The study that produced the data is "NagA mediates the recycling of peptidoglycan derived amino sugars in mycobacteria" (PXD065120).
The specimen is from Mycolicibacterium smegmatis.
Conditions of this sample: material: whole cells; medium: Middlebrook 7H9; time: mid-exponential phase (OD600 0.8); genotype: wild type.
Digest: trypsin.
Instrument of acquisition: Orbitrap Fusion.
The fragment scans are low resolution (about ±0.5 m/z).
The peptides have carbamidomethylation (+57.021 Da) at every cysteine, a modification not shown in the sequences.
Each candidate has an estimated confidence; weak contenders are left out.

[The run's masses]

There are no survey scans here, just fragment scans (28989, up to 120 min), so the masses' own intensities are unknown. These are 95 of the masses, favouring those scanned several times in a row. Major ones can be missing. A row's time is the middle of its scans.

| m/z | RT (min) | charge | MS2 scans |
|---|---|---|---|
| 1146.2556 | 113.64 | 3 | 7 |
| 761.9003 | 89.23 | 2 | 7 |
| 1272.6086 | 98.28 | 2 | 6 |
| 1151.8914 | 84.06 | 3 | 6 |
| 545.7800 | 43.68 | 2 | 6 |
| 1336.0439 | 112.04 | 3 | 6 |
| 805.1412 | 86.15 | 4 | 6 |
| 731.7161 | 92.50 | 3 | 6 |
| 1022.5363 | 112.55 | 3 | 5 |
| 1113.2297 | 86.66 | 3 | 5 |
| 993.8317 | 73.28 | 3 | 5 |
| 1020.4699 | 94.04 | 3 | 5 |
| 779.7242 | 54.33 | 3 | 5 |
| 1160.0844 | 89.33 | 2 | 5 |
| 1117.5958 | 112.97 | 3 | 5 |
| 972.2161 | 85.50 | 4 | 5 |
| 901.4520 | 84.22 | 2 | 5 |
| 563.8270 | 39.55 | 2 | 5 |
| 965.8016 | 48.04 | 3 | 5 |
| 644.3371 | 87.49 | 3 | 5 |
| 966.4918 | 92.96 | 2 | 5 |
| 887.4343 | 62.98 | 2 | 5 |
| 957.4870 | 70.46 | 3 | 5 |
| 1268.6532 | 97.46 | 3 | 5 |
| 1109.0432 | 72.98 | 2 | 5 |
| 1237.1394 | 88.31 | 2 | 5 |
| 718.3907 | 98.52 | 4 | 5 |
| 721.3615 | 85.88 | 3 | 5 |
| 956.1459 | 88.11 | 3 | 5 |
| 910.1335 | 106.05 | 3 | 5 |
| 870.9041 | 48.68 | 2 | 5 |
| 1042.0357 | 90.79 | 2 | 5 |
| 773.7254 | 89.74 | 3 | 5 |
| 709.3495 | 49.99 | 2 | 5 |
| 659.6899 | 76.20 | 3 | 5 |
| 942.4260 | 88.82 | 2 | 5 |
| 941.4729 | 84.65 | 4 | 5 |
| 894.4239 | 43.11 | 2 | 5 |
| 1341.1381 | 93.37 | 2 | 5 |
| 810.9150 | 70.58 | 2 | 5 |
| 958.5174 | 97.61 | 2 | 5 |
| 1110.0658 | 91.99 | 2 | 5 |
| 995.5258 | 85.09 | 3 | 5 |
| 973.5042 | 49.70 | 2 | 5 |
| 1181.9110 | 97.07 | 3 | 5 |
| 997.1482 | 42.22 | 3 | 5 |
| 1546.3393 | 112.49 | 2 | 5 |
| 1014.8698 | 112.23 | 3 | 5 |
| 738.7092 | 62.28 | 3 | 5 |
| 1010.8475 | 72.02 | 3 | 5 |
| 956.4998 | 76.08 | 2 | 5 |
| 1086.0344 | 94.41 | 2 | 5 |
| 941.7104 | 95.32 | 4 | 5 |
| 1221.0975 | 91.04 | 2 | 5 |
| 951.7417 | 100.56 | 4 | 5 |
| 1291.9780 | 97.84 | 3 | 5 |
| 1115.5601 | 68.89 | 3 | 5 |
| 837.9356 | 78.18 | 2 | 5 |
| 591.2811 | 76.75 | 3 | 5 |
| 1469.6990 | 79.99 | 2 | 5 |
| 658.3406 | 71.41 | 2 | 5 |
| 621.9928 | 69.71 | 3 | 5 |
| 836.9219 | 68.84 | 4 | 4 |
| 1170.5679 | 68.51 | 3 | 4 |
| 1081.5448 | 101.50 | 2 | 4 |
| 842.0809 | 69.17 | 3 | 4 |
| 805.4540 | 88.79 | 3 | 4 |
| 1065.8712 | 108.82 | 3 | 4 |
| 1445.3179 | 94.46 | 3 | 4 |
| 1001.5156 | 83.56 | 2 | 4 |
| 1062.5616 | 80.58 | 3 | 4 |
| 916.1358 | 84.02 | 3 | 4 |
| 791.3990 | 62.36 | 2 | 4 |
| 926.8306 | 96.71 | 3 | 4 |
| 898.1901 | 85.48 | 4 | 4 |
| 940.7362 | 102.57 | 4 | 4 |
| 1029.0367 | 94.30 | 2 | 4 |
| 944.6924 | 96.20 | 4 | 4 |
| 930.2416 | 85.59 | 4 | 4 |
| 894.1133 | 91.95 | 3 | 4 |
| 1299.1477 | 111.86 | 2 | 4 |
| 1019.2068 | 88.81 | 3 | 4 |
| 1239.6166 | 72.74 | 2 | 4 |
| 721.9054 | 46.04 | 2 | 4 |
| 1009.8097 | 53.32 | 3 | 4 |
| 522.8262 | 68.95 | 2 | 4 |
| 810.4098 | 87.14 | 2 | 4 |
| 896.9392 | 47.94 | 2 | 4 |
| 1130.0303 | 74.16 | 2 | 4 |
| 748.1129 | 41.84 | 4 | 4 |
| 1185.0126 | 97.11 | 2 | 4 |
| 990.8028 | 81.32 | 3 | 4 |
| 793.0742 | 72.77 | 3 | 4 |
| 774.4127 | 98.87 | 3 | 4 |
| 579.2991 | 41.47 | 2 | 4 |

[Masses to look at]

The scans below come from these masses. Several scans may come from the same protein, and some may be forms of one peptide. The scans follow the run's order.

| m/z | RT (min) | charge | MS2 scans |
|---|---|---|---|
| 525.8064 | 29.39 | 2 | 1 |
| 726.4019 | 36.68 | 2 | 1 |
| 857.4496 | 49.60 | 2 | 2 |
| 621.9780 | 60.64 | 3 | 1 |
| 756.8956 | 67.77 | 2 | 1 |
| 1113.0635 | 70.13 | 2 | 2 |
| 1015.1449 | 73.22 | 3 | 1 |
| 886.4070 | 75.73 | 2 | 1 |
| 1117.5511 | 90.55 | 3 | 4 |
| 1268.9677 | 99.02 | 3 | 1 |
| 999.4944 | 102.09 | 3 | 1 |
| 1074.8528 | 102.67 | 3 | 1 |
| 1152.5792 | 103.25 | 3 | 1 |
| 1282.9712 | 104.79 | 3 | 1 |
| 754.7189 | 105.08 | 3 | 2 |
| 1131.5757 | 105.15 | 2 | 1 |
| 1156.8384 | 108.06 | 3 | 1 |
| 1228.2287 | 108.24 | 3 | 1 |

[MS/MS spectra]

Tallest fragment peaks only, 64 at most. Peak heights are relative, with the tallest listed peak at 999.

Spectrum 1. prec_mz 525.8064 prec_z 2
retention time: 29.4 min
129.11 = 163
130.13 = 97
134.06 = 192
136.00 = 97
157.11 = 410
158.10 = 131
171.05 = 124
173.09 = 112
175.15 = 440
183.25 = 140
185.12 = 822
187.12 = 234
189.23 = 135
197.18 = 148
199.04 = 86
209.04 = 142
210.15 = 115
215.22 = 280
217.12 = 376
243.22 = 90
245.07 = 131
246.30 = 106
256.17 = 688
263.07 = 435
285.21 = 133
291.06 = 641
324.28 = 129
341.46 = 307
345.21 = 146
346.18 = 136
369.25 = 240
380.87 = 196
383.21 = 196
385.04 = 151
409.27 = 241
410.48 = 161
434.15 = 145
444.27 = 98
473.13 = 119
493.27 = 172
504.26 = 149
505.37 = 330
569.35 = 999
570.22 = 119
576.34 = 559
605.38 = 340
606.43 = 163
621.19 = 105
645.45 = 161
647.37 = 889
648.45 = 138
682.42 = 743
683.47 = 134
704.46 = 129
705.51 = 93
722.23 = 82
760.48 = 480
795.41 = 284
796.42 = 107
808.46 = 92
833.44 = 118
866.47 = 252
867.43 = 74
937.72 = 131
Interpretation: LAALIGEHAR, probability 99%
From: GntR family transcriptional regulator (MSMEI_0520, I7G1Z3)
Interpreted peaks: y1 = 175.15 | y3 = 383.21 | y5 = 569.35 | y5^2+ = 285.21 | y6 = 682.42 | y7 = 795.41 | y8 = 866.47 | b2 = 185.12 | b3 = 256.17 | b4 = 369.25 | a2 or y1-H2O = 157.11 | y5 iso1 = 570.22 | y6 iso1 = 683.47 | y7 iso1 = 796.42 | y8 iso1 = 867.43

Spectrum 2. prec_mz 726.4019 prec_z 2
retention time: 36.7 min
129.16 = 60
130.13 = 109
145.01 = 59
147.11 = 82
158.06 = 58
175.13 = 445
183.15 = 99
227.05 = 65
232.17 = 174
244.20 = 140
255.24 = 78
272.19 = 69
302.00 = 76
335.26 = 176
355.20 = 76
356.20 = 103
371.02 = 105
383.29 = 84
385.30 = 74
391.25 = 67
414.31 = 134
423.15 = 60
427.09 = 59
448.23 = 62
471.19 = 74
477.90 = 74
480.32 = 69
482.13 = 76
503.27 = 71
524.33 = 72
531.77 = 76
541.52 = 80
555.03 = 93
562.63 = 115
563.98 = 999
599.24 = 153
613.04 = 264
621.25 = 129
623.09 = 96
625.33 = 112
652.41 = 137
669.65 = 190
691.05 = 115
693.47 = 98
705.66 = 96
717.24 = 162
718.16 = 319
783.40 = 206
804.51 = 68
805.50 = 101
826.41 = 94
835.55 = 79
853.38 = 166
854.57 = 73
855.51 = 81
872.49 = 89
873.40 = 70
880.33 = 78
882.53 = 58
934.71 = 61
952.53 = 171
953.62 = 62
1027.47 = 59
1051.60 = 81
Interpretation: LPDGTLADRQPLR, probability 98%
From: Riboflavin biosynthesis protein RibD (ribD, I7FD80)
Interpreted peaks: y1 = 175.13 | y3 = 385.30 | y7 = 855.51 | y10^2+ = 563.98 | y11^2+ = 621.25 | b4 = 383.29 | b8 = 783.40 | y1-NH3 = 158.06 | y5-NH3 = 652.41 | y9-H2O = 1051.60 | a2 = 183.15 | a4 = 355.20 | y5 or y12^2+ = 669.65 | parent-H2O^2+ = 717.24

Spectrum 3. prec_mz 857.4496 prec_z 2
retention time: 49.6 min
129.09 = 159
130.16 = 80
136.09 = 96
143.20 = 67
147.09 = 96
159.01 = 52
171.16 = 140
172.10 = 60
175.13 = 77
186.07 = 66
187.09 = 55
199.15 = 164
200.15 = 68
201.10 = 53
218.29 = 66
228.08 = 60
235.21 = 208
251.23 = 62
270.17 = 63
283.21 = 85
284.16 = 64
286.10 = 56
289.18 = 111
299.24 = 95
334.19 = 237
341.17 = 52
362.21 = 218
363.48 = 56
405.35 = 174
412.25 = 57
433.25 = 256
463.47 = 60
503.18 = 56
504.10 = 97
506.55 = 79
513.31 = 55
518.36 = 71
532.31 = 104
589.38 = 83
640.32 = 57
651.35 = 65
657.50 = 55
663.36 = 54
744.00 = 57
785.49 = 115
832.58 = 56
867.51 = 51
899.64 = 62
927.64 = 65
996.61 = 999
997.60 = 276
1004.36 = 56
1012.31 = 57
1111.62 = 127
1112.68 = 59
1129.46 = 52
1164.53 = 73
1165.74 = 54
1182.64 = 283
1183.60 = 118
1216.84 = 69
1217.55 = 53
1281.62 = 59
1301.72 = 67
Interpretation: VVYAVADPNPVAAGGSAR, probability 99%
From: Riboflavin biosynthesis protein RibD (ribD, I7FD80)
Interpreted peaks: y1 = 175.13 | y6 = 518.36 | y7 = 589.38 | y9 = 785.49 | y10 = 899.64 | y11 = 996.61 | y12 = 1111.62 | y13 = 1182.64 | y14 = 1281.62 | b2 = 199.15 | b3 = 362.21 | b4 = 433.25 | b5 = 532.31 | y2-H2O = 228.08 | y13-H2O = 1164.53 | a2 = 171.16 | a3 = 334.19 | a4 = 405.35 | immonium Y = 136.09 | y11 iso1 = 997.60 | y12 iso1 = 1112.68 | y13 iso1 = 1183.60

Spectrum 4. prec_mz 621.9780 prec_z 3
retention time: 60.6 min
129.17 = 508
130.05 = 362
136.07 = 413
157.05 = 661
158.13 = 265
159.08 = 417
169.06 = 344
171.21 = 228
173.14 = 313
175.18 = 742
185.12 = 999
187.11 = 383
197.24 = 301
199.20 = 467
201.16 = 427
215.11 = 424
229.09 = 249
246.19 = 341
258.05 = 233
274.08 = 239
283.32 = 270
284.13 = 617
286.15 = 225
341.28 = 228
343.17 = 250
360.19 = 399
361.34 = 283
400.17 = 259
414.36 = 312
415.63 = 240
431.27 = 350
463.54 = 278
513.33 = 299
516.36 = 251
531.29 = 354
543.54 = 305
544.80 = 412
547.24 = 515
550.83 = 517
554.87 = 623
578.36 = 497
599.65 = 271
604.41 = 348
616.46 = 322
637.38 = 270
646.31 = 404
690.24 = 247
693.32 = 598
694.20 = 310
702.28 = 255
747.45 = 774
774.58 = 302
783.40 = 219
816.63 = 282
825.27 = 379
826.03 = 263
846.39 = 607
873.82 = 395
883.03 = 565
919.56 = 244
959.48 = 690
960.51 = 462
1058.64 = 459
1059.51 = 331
Interpretation: VDTTVRDGDVLDFAGGAR, probability 99%
From: Metallo-beta-lactamase-like protein (MSMEI_6114, I7FMK6)
Interpreted peaks: y1 = 175.18 | y2 = 246.19 | y4 = 360.19 | y5 = 431.27 | y6 = 578.36 | y7 = 693.32 | y16^2+ = 825.27 | y16^3+ = 550.83 | y17^2+ = 883.03 | b2 = 215.11 | b5 = 516.36 | b9 = 959.48 | y2-NH3 = 229.09 | y3-NH3 = 286.15 | y4-NH3 = 343.17 | y16-H2O^2+ = 816.63 | b4-NH3 = 400.17 | a2 = 187.11 | y7 iso1 = 694.20 | b9 iso1 = 960.51

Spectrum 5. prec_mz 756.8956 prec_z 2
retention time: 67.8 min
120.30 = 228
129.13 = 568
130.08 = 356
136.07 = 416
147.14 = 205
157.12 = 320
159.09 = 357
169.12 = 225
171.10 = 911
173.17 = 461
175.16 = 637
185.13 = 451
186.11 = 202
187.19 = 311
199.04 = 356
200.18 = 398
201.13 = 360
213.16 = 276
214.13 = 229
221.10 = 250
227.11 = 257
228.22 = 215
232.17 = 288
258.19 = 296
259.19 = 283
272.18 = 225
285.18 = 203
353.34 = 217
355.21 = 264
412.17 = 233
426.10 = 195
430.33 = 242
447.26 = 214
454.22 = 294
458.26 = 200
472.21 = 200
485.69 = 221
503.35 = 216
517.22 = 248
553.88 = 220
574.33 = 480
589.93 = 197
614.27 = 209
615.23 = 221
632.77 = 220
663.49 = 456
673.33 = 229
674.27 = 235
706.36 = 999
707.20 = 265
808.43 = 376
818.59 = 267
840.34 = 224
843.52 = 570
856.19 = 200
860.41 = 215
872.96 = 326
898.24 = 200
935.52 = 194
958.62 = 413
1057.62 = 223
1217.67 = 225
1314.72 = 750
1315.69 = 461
Interpretation: TPPCVDGLVAAGISR, probability 99%
From: Riboflavin biosynthesis protein RibD (ribD, I7FD80)
Interpreted peaks: y1 = 175.16 | y5 = 503.35 | y6 = 574.33 | y7 = 673.33 | y9 = 843.52 | y10 = 958.62 | y11 = 1057.62 | y12 = 1217.67 | y13 = 1314.72 | y14^2+ = 706.36 | b2 = 199.04 | b8 = 840.34 | y1-H2O = 157.12 | a2 = 171.10 | y13 iso1 = 1315.69

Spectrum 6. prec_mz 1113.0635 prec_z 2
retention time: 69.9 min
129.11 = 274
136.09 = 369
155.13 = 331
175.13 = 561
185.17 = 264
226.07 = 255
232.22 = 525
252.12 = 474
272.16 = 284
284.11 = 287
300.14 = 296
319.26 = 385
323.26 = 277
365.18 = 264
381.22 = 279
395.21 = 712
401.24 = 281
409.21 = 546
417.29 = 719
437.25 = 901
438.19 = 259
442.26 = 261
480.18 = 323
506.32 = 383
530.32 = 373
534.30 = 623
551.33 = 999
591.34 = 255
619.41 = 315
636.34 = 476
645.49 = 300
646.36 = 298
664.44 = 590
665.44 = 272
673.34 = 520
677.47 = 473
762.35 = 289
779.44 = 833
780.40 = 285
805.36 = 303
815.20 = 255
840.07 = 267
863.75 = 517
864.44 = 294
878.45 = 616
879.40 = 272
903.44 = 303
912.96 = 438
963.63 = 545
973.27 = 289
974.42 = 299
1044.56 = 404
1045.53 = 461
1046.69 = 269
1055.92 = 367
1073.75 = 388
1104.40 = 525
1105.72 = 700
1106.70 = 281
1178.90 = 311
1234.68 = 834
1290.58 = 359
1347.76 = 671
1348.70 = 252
Interpretation: unassigned

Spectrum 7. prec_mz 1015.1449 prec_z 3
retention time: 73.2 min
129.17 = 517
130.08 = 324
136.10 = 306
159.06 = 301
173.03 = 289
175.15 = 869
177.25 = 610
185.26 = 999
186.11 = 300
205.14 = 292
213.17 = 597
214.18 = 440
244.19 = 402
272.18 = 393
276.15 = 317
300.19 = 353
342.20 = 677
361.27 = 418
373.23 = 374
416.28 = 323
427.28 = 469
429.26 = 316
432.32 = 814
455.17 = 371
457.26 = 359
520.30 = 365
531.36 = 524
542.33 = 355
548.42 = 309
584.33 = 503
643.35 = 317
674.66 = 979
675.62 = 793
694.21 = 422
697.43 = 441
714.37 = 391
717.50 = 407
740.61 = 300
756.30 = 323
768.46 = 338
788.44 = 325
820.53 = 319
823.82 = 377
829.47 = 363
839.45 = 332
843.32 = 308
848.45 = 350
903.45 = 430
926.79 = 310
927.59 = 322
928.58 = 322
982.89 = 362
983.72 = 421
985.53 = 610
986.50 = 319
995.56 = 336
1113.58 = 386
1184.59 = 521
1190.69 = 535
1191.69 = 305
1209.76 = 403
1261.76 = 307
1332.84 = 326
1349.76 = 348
Interpretation: IASNLDVFGFELTADEMETLNGLDDGTR, probability 60%
From: Aldo-keto reductase MSMEG_2407/MSMEI_2346 (MSMEG_2407, A0QV09), if the peptide is right
Interpreted peaks: y1 = 175.15 | y2 = 276.15 | y11 = 1190.69 | b2 = 185.26 | b3 = 272.18 | b17^2+ = 927.59 | b22^2+ = 1184.59 | a3 = 244.19 | y11 iso1 = 1191.69

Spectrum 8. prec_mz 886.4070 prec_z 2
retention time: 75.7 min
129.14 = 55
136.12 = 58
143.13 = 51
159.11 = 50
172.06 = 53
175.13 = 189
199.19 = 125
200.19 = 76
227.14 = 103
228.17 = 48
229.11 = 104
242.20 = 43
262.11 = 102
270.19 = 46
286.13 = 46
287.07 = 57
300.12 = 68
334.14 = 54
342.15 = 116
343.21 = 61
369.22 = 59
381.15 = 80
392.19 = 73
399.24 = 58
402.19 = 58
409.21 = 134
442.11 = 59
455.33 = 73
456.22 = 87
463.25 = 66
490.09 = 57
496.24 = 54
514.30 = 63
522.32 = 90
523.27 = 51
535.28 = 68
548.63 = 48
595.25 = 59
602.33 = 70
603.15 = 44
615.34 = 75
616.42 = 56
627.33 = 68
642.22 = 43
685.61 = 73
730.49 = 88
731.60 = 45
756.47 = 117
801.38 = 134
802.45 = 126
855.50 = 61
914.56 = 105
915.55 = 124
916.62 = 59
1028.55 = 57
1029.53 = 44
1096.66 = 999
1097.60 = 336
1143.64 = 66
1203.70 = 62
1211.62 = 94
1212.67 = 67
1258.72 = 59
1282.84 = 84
Interpretation: NGGNM[Oxidation]ADPGSVAYLFSR, probability 99%
From: Probable transcriptional regulatory protein MSMEG_2940/MSMEI_2866 (MSMEG_2940, A0QWH1)
Interpreted peaks: y1 = 175.13 | y2 = 262.11 | y3 = 409.21 | y4 = 522.32 | y6 = 756.47 | y7 = 855.50 | y10 = 1096.66 | y11 = 1211.62 | y12 = 1282.84 | b2 = 172.06 | b3 = 229.11 | b5 = 490.09 | y3-NH3 = 392.19 | immonium Y = 136.12 | y10 iso1 = 1097.60 | y11 iso1 = 1212.67

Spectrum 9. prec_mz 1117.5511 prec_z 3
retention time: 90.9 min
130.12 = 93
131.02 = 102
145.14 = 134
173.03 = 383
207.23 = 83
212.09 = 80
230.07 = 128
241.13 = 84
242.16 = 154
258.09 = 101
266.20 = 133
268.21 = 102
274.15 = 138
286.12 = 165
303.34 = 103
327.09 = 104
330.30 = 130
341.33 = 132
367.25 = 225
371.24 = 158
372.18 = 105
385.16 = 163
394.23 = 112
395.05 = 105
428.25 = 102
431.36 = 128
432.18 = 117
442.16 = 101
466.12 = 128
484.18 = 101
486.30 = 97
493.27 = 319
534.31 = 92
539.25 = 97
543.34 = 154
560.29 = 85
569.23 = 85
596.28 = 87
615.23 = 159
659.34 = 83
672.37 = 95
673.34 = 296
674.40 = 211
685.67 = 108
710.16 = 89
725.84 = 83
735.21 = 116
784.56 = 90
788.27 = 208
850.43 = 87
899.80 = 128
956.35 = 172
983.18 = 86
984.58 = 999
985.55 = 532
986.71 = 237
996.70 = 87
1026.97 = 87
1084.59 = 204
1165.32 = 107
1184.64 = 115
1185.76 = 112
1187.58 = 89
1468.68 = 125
Interpretation: TALQEAGIDYDSADASFQPSVTVPVDLEGARK, probability 90%
From: Probable transcriptional regulatory protein MSMEG_2940/MSMEI_2866 (MSMEG_2940, A0QWH1)
Interpreted peaks: y2 = 303.34 | y4 = 431.36 | y5 = 560.29 | y6 = 673.34 | y7 = 788.27 | y9 = 984.58 | y9^2+ = 493.27 | y11 = 1184.64 | b2 = 173.03 | b3 = 286.12 | b5 = 543.34 | b8 = 784.56 | y1-NH3 = 130.12 | b3-H2O = 268.21 | b6-H2O = 596.28 | a2 = 145.14 | a3 = 258.09 | y9 iso1 = 985.55

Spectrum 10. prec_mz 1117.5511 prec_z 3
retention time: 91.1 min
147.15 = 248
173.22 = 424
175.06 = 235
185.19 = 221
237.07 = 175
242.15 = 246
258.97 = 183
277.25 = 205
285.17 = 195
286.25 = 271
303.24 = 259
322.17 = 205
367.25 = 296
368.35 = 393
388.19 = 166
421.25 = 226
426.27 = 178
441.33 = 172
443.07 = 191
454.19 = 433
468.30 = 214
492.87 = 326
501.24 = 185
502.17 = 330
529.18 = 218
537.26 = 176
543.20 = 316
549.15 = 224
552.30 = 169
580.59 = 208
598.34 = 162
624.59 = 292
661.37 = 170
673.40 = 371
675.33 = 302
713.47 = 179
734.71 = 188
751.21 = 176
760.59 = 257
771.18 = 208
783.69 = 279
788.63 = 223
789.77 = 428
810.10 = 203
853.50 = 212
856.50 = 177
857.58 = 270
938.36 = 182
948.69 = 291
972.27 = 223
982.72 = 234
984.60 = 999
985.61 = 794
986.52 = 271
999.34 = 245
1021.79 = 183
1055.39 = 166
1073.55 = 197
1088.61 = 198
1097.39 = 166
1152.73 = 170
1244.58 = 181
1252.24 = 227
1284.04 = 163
Same precursor as scan 9 and at about the same time. Shared peaks include that scan's b2, b3, b5, y2, y6, y9 and y9^2+.
Interpretation: TALQEAGIDYDSADASFQPSVTVPVDLEGARK, probability 90%
From: Probable transcriptional regulatory protein MSMEG_2940/MSMEI_2866 (MSMEG_2940, A0QWH1)
Interpreted peaks: y1 = 147.15 | y2 = 303.24 | y6 = 673.40 | y9 = 984.60 | y9^2+ = 492.87 | y24^2+ = 1284.04 | b2 = 173.22 | b3 = 286.25 | b5 = 543.20 | y9 iso1 = 985.61

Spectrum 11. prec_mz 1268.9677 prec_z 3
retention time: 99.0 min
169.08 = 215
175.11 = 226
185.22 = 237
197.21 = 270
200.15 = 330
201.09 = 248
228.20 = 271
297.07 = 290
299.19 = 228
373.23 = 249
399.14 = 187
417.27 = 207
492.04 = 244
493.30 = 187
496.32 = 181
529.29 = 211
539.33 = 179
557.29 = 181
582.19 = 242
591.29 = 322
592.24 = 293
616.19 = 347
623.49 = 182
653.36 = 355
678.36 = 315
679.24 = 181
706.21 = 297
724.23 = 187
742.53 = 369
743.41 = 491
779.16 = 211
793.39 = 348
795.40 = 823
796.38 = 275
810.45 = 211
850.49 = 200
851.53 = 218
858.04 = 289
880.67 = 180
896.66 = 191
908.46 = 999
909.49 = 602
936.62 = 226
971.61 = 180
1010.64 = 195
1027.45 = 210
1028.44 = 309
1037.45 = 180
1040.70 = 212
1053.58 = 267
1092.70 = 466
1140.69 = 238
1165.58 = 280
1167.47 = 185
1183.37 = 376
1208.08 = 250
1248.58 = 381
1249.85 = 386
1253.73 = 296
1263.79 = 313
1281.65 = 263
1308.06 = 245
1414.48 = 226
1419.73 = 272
Interpretation: TASHGQAAAIPTVTLNDDNTLPVVGIGVGELSDSEAER, probability 90%
From: Aldo-keto reductase MSMEG_2407/MSMEI_2346 (MSMEG_2407, A0QV09)
Interpreted peaks: y1 = 175.11 | y5 = 591.29 | y7 = 793.39 | y10 = 1092.70 | y12 = 1248.58 | y24^2+ = 1249.85 | b6 = 582.19 | b7 = 653.36 | b8 = 724.23 | b9 = 795.40 | b10 = 908.46 | b15 = 1419.73 | b27^2+ = 1308.06 | b9 iso1 = 796.38 | b10 iso1 = 909.49

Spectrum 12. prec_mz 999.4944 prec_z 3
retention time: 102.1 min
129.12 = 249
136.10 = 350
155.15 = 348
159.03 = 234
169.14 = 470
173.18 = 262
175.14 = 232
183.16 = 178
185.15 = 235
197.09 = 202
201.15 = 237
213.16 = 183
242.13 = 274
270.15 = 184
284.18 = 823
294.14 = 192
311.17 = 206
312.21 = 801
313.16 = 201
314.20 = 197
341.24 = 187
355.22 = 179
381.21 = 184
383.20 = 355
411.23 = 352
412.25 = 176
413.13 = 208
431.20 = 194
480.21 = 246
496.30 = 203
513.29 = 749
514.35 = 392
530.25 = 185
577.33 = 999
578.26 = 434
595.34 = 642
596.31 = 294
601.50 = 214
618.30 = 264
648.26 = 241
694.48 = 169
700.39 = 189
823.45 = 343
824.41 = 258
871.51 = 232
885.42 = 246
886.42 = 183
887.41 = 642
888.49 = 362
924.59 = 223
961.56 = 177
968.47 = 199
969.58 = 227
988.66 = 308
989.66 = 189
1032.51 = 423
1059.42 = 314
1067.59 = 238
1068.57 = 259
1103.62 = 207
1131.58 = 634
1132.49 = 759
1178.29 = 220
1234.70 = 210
Interpretation: FM[Oxidation]HPGDALFVPGEPVDVLATPAAAPWM[Oxidation]K, probability 90%
From: Beta-lactamase-like protein (MSMEI_5676, I7GEX7)
Interpreted peaks: y2 = 294.14 | y3 = 480.21 | y4 = 577.33 | y5 = 648.26 | y8 = 887.41 | y9 = 988.66 | y10 = 1059.42 | y24^2+ = 1234.70 | b8 = 885.42 | b9 = 1032.51 | b10 = 1131.58 | b18^2+ = 969.58 | y1-H2O = 129.12 | y18-H2O^2+ = 924.59 | a10 = 1103.62 | immonium W = 159.03 | y4 iso1 = 578.26 | y8 iso1 = 888.49 | y9 iso1 = 989.66

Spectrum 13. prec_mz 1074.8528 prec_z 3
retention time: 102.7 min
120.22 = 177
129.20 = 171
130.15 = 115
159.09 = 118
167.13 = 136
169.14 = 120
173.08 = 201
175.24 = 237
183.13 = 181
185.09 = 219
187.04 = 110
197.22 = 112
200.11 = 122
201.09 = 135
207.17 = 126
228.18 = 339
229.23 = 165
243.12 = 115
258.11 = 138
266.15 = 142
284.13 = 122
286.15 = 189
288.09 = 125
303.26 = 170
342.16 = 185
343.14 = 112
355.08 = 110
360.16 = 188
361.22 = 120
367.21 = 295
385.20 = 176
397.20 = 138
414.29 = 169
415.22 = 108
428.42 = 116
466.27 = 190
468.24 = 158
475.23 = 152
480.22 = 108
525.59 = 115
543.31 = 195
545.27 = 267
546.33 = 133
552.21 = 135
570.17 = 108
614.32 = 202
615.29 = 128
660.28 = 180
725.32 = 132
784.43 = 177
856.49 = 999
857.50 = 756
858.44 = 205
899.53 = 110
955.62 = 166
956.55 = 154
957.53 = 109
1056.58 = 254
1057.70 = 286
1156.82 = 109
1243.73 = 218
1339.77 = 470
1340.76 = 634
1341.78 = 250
Compared with scan 9, this peptide measures about 128.09 Da lighter. Shared peaks include that scan's b2, b3, b5 and b8. Shifted by that mass: scan 9's y2 to 175.24 (y1 here), y4 to 303.26 (y3 here), y6 to 545.27 (y5 here), y7 to 660.28 (y6 here), y9 to 856.49 (y8 here).
Interpretation: TALQEAGIDYDSADASFQPSVTVPVDLEGAR, probability 99%
From: Probable transcriptional regulatory protein MSMEG_2940/MSMEI_2866 (MSMEG_2940, A0QWH1)
Interpreted peaks: y1 = 175.24 | y3 = 303.26 | y5 = 545.27 | y6 = 660.28 | y8 = 856.49 | y9 = 955.62 | y10 = 1056.58 | y13 = 1339.77 | y26^2+ = 1340.76 | b2 = 173.08 | b3 = 286.15 | b4 = 414.29 | b5 = 543.31 | b6 = 614.32 | b8 = 784.43 | b9 = 899.53 | y2-H2O = 228.18 | b4-NH3 = 397.20 | a3 = 258.11 | immonium F = 120.22

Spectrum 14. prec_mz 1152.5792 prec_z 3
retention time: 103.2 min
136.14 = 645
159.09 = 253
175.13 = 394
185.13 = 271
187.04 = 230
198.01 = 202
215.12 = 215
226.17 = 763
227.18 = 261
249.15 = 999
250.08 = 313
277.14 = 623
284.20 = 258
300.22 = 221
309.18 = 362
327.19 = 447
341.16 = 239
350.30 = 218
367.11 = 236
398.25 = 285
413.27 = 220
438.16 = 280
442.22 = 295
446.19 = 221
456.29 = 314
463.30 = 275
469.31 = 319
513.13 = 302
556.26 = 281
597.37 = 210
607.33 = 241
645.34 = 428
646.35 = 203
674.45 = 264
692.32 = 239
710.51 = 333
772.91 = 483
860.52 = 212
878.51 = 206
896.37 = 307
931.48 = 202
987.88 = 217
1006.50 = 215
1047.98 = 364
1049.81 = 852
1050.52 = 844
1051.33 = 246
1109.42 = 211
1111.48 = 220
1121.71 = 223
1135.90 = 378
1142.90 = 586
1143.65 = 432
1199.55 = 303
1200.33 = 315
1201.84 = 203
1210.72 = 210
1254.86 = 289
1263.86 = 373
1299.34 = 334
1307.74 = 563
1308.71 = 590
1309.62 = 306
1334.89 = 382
Interpretation: LYADPQTAAQLGEPWTAVHVGDEFTIGSINVR, probability 90%
From: Beta-lactamase-like protein (MSMEI_5676, I7GEX7)
Interpreted peaks: y1 = 175.13 | y6 = 645.34 | y9 = 1006.50 | y12 = 1307.74 | y19^2+ = 1049.81 | y21^2+ = 1142.90 | y22^2+ = 1199.55 | b2 = 277.14 | b4 = 463.30 | b8 = 860.52 | b9 = 931.48 | b24^2+ = 1299.34 | a2 = 249.15 | immonium Y = 136.14 | immonium W = 159.09 | y6 iso1 = 646.35

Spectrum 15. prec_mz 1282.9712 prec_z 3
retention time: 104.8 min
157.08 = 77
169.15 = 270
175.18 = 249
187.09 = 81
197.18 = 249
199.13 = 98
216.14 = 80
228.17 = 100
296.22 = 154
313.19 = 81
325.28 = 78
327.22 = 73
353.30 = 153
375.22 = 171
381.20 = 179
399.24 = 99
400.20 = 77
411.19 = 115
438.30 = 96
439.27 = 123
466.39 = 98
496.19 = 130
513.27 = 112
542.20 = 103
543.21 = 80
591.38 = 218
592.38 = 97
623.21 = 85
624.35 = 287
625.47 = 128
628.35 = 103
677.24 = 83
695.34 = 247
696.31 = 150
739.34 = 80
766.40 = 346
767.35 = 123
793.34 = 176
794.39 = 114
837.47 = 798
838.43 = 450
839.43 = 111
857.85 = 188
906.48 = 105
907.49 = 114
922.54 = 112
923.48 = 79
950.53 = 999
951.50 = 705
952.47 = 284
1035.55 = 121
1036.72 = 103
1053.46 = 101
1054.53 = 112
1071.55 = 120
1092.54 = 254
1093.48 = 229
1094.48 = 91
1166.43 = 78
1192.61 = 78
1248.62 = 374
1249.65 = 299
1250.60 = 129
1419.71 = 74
Against scan 11, the neutral mass is about 42.01 Da heavier. Recurring here: that scan's y1, y5, y7, y10 and y12. Moved by the same mass: that scan's b6 to 624.35, b7 to 695.34, b8 to 766.40, b9 to 837.47, b10 to 950.53.
Interpretation: [Acetyl]-TASHGQAAAIPTVTLNDDNTLPVVGIGVGELSDSEAER, probability 90%
From: Aldo-keto reductase MSMEG_2407/MSMEI_2346 (MSMEG_2407, A0QV09)
Interpreted peaks: y1 = 175.18 | y3 = 375.22 | y5 = 591.38 | y5^2+ = 296.22 | y7 = 793.34 | y8 = 906.48 | y9 = 1035.55 | y10 = 1092.54 | y12 = 1248.62 | b4 = 439.27 | b5 = 496.19 | b6 = 624.35 | b7 = 695.34 | b8 = 766.40 | b9 = 837.47 | b10 = 950.53 | y1-H2O = 157.08 | b2-H2O = 197.18 | a2 = 187.09 | a10 = 922.54 | y5 iso1 = 592.38 | b6 iso1 = 625.47 | b8 iso1 = 767.35 | y7 iso1 = 794.39 | b9 iso1 = 838.43 | b10 iso1 = 951.50 | y12 iso1 = 1249.65

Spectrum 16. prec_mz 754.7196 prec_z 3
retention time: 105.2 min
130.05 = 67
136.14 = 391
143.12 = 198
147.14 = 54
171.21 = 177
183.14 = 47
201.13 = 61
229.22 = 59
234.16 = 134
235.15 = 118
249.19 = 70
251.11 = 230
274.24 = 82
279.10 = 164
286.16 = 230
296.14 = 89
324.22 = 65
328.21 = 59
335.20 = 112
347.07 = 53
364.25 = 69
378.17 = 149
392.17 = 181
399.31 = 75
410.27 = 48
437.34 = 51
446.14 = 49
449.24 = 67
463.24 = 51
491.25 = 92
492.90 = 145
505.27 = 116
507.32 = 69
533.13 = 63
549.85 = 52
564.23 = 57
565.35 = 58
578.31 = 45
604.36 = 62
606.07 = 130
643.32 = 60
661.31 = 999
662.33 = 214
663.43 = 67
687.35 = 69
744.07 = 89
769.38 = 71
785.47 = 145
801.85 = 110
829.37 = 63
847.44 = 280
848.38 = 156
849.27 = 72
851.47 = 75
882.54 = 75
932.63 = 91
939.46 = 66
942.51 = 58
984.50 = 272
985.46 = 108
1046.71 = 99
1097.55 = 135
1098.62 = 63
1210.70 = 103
Interpretation: LGLDYVDLYLIHWPGGDTSK, probability 98%
From: Aldo-keto reductase MSMEG_2407/MSMEI_2346 (MSMEG_2407, A0QV09)
Interpreted peaks: y1 = 147.14 | y2 = 234.16 | y3 = 335.20 | y5 = 507.32 | y6 = 564.23 | y7 = 661.31 | y8 = 847.44 | y9 = 984.50 | y9^2+ = 492.90 | y10 = 1097.55 | y11 = 1210.70 | y11^2+ = 606.07 | y12^2+ = 687.35 | y13^2+ = 744.07 | y16^2+ = 932.63 | y18^2+ = 1046.71 | b2 = 171.21 | b4 = 399.31 | y1-NH3 = 130.05 | y8-H2O = 829.37 | a2 = 143.12 | y14^2+ or b13^2+ = 801.85 | immonium Y = 136.14 | y7 iso1 = 662.33 | y8 iso1 = 848.38 | y9 iso1 = 985.46 | y10 iso1 = 1098.62

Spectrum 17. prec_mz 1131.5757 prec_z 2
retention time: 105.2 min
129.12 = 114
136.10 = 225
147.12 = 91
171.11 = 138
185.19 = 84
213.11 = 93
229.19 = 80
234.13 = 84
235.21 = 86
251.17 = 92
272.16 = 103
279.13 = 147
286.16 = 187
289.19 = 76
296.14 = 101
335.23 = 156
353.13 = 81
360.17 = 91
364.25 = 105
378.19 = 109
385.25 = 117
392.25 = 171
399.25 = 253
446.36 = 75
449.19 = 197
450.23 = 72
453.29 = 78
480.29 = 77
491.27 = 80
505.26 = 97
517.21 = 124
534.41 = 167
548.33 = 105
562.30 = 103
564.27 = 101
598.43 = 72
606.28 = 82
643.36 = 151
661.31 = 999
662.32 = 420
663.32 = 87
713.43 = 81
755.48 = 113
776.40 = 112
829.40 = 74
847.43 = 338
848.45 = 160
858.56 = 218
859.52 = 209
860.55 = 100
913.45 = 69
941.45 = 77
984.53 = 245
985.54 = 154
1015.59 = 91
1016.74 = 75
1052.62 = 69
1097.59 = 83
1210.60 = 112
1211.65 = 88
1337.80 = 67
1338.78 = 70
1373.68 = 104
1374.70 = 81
Same neutral mass as scan 16, at another charge and at about the same time. Shared peaks include that scan's y2, y3, y6, y7, y8, y9, y10 and y11.
Interpretation: LGLDYVDLYLIHWPGGDTSK, probability 99%
From: Aldo-keto reductase MSMEG_2407/MSMEI_2346 (MSMEG_2407, A0QV09)
Interpreted peaks: y1 = 147.12 | y2 = 234.13 | y3 = 335.23 | y4 = 450.23 | y6 = 564.27 | y7 = 661.31 | y8 = 847.43 | y9 = 984.53 | y10 = 1097.59 | y11 = 1210.60 | y12 = 1373.68 | b2 = 171.11 | b4 = 399.25 | b5 = 562.30 | b7 = 776.40 | b9 = 1052.62 | y1-H2O = 129.12 | y8-H2O = 829.40 | b6-H2O or y7-H2O = 643.36 | immonium Y = 136.10 | y7 iso1 = 662.32 | y8 iso1 = 848.45 | y9 iso1 = 985.54 | y11 iso1 = 1211.65 | y12 iso1 = 1374.70

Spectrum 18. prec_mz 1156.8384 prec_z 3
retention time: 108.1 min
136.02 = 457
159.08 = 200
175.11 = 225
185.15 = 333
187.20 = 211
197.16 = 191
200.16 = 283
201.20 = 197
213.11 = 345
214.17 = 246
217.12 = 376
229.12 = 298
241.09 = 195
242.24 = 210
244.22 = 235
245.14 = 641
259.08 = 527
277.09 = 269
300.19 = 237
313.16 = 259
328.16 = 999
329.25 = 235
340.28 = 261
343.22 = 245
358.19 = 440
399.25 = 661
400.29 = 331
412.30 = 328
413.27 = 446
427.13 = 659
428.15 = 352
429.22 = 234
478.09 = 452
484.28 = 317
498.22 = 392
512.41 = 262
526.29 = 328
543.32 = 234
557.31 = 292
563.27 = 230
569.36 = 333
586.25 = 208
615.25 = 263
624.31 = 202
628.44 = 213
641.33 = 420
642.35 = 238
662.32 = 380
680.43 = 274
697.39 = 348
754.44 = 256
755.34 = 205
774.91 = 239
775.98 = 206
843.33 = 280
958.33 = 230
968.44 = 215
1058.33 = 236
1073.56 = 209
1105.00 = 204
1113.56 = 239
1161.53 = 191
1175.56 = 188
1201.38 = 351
Interpretation: LVDALEDSDDVQDVYTNM[Oxidation]DIPDDVAAQLDEE, probability 90%
From: Probable transcriptional regulatory protein MSMEG_2940/MSMEI_2866 (MSMEG_2940, A0QWH1)
Interpreted peaks: y2 = 277.09 | y11 = 1201.38 | b2 = 213.11 | b3 = 328.16 | b4 = 399.25 | b5 = 512.41 | b6 = 641.33 | b8 = 843.33 | b9 = 958.33 | b10 = 1073.56 | y5-H2O = 615.25 | a2 = 185.15 | a3 = 300.19 | immonium Y = 136.02

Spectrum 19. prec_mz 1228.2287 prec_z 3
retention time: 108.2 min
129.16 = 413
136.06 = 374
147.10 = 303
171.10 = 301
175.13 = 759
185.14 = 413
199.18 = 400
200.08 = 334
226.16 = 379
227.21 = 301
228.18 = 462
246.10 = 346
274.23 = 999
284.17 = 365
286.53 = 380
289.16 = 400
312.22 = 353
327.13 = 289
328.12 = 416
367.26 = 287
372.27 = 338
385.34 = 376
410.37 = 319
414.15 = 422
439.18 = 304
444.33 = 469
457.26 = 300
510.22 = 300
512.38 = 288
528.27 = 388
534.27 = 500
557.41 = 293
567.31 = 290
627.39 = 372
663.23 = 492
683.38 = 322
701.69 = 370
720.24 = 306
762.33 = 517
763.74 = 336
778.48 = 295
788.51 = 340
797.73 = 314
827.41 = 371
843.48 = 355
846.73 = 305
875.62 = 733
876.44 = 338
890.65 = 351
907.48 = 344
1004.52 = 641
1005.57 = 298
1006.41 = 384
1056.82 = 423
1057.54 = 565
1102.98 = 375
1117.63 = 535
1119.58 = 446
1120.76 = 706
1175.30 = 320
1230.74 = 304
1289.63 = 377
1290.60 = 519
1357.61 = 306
Interpretation: GAGEEAGGADWQNITYEGYGPNGVAVLVECLTDNR, probability 90%
From: Probable transcriptional regulatory protein MSMEG_2940/MSMEI_2866 (MSMEG_2940, A0QWH1)
Interpreted peaks: y1 = 175.13 | y2 = 289.16 | y6 = 778.48 | y7 = 907.48 | y8 = 1006.41 | y9 = 1119.58 | y11 = 1289.63 | b2 = 129.16 | b5 = 444.33 | b17^2+ = 875.62 | immonium Y = 136.06

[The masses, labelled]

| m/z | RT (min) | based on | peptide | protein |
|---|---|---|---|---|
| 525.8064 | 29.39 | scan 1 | LAALIGEHAR | GntR family transcriptional regulator (I7G1Z3) |
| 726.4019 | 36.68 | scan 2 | LPDGTLADRQPLR | ribD |
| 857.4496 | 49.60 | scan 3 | VVYAVADPNPVAAGGSAR | ribD |
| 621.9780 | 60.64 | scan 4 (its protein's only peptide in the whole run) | VDTTVRDGDVLDFAGGAR | Metallo-beta-lactamase-like protein (I7FMK6) (rests on one peptide) |
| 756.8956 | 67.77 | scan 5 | TPPCVDGLVAAGISR | ribD |
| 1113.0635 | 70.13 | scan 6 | unlabelled | - |
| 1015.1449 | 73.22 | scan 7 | IASNLDVFGFELTADEMETLNGLDDGTR (uncertain) | MSMEG_2407, if the peptide is right |
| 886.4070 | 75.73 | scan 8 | NGGNM[Oxidation]ADPGSVAYLFSR | MSMEG_2940 |
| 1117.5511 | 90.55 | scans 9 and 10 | TALQEAGIDYDSADASFQPSVTVPVDLEGARK | MSMEG_2940 |
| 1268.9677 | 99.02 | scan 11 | TASHGQAAAIPTVTLNDDNTLPVVGIGVGELSDSEAER | MSMEG_2407 |
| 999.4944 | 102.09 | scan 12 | FM[Oxidation]HPGDALFVPGEPVDVLATPAAAPWM[Oxidation]K | Beta-lactamase-like protein (I7GEX7) |
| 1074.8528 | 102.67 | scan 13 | TALQEAGIDYDSADASFQPSVTVPVDLEGAR | MSMEG_2940 |
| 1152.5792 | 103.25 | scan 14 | LYADPQTAAQLGEPWTAVHVGDEFTIGSINVR | Beta-lactamase-like protein (I7GEX7) |
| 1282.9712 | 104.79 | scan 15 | [Acetyl]-TASHGQAAAIPTVTLNDDNTLPVVGIGVGELSDSEAER | MSMEG_2407 |
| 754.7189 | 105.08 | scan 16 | LGLDYVDLYLIHWPGGDTSK | MSMEG_2407 |
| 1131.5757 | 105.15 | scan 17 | LGLDYVDLYLIHWPGGDTSK | MSMEG_2407 |
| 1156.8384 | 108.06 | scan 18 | LVDALEDSDDVQDVYTNM[Oxidation]DIPDDVAAQLDEE | MSMEG_2940 |
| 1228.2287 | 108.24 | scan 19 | GAGEEAGGADWQNITYEGYGPNGVAVLVECLTDNR | MSMEG_2940 |

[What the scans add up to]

- Scans 2, 3 and 5: 3 peptides of Riboflavin biosynthesis protein RibD (ribD, I7FD80). These scans cover residues 84-116 and 211-223 of its 335 residues.
- Scans 8, 9, 10, 13, 18 and 19: 5 peptides of Probable transcriptional regulatory protein MSMEG_2940/MSMEI_2866 (MSMEG_2940, A0QWH1). These scans cover residues 73-107, 121-137, 186-217 and 221-251 of its 251 residues.
- Scans 11, 15, 16 and 17: 2 peptides of Aldo-keto reductase MSMEG_2407/MSMEI_2346 (MSMEG_2407, A0QV09). These scans cover residues 2-39 and 105-124 of its 283 residues. Scan 7 may belong here too.
- Scans 12 and 14: 2 peptides of Beta-lactamase-like protein (MSMEI_5676, I7GEX7). These scans cover residues 124-155 and 187-214 of its 269 residues.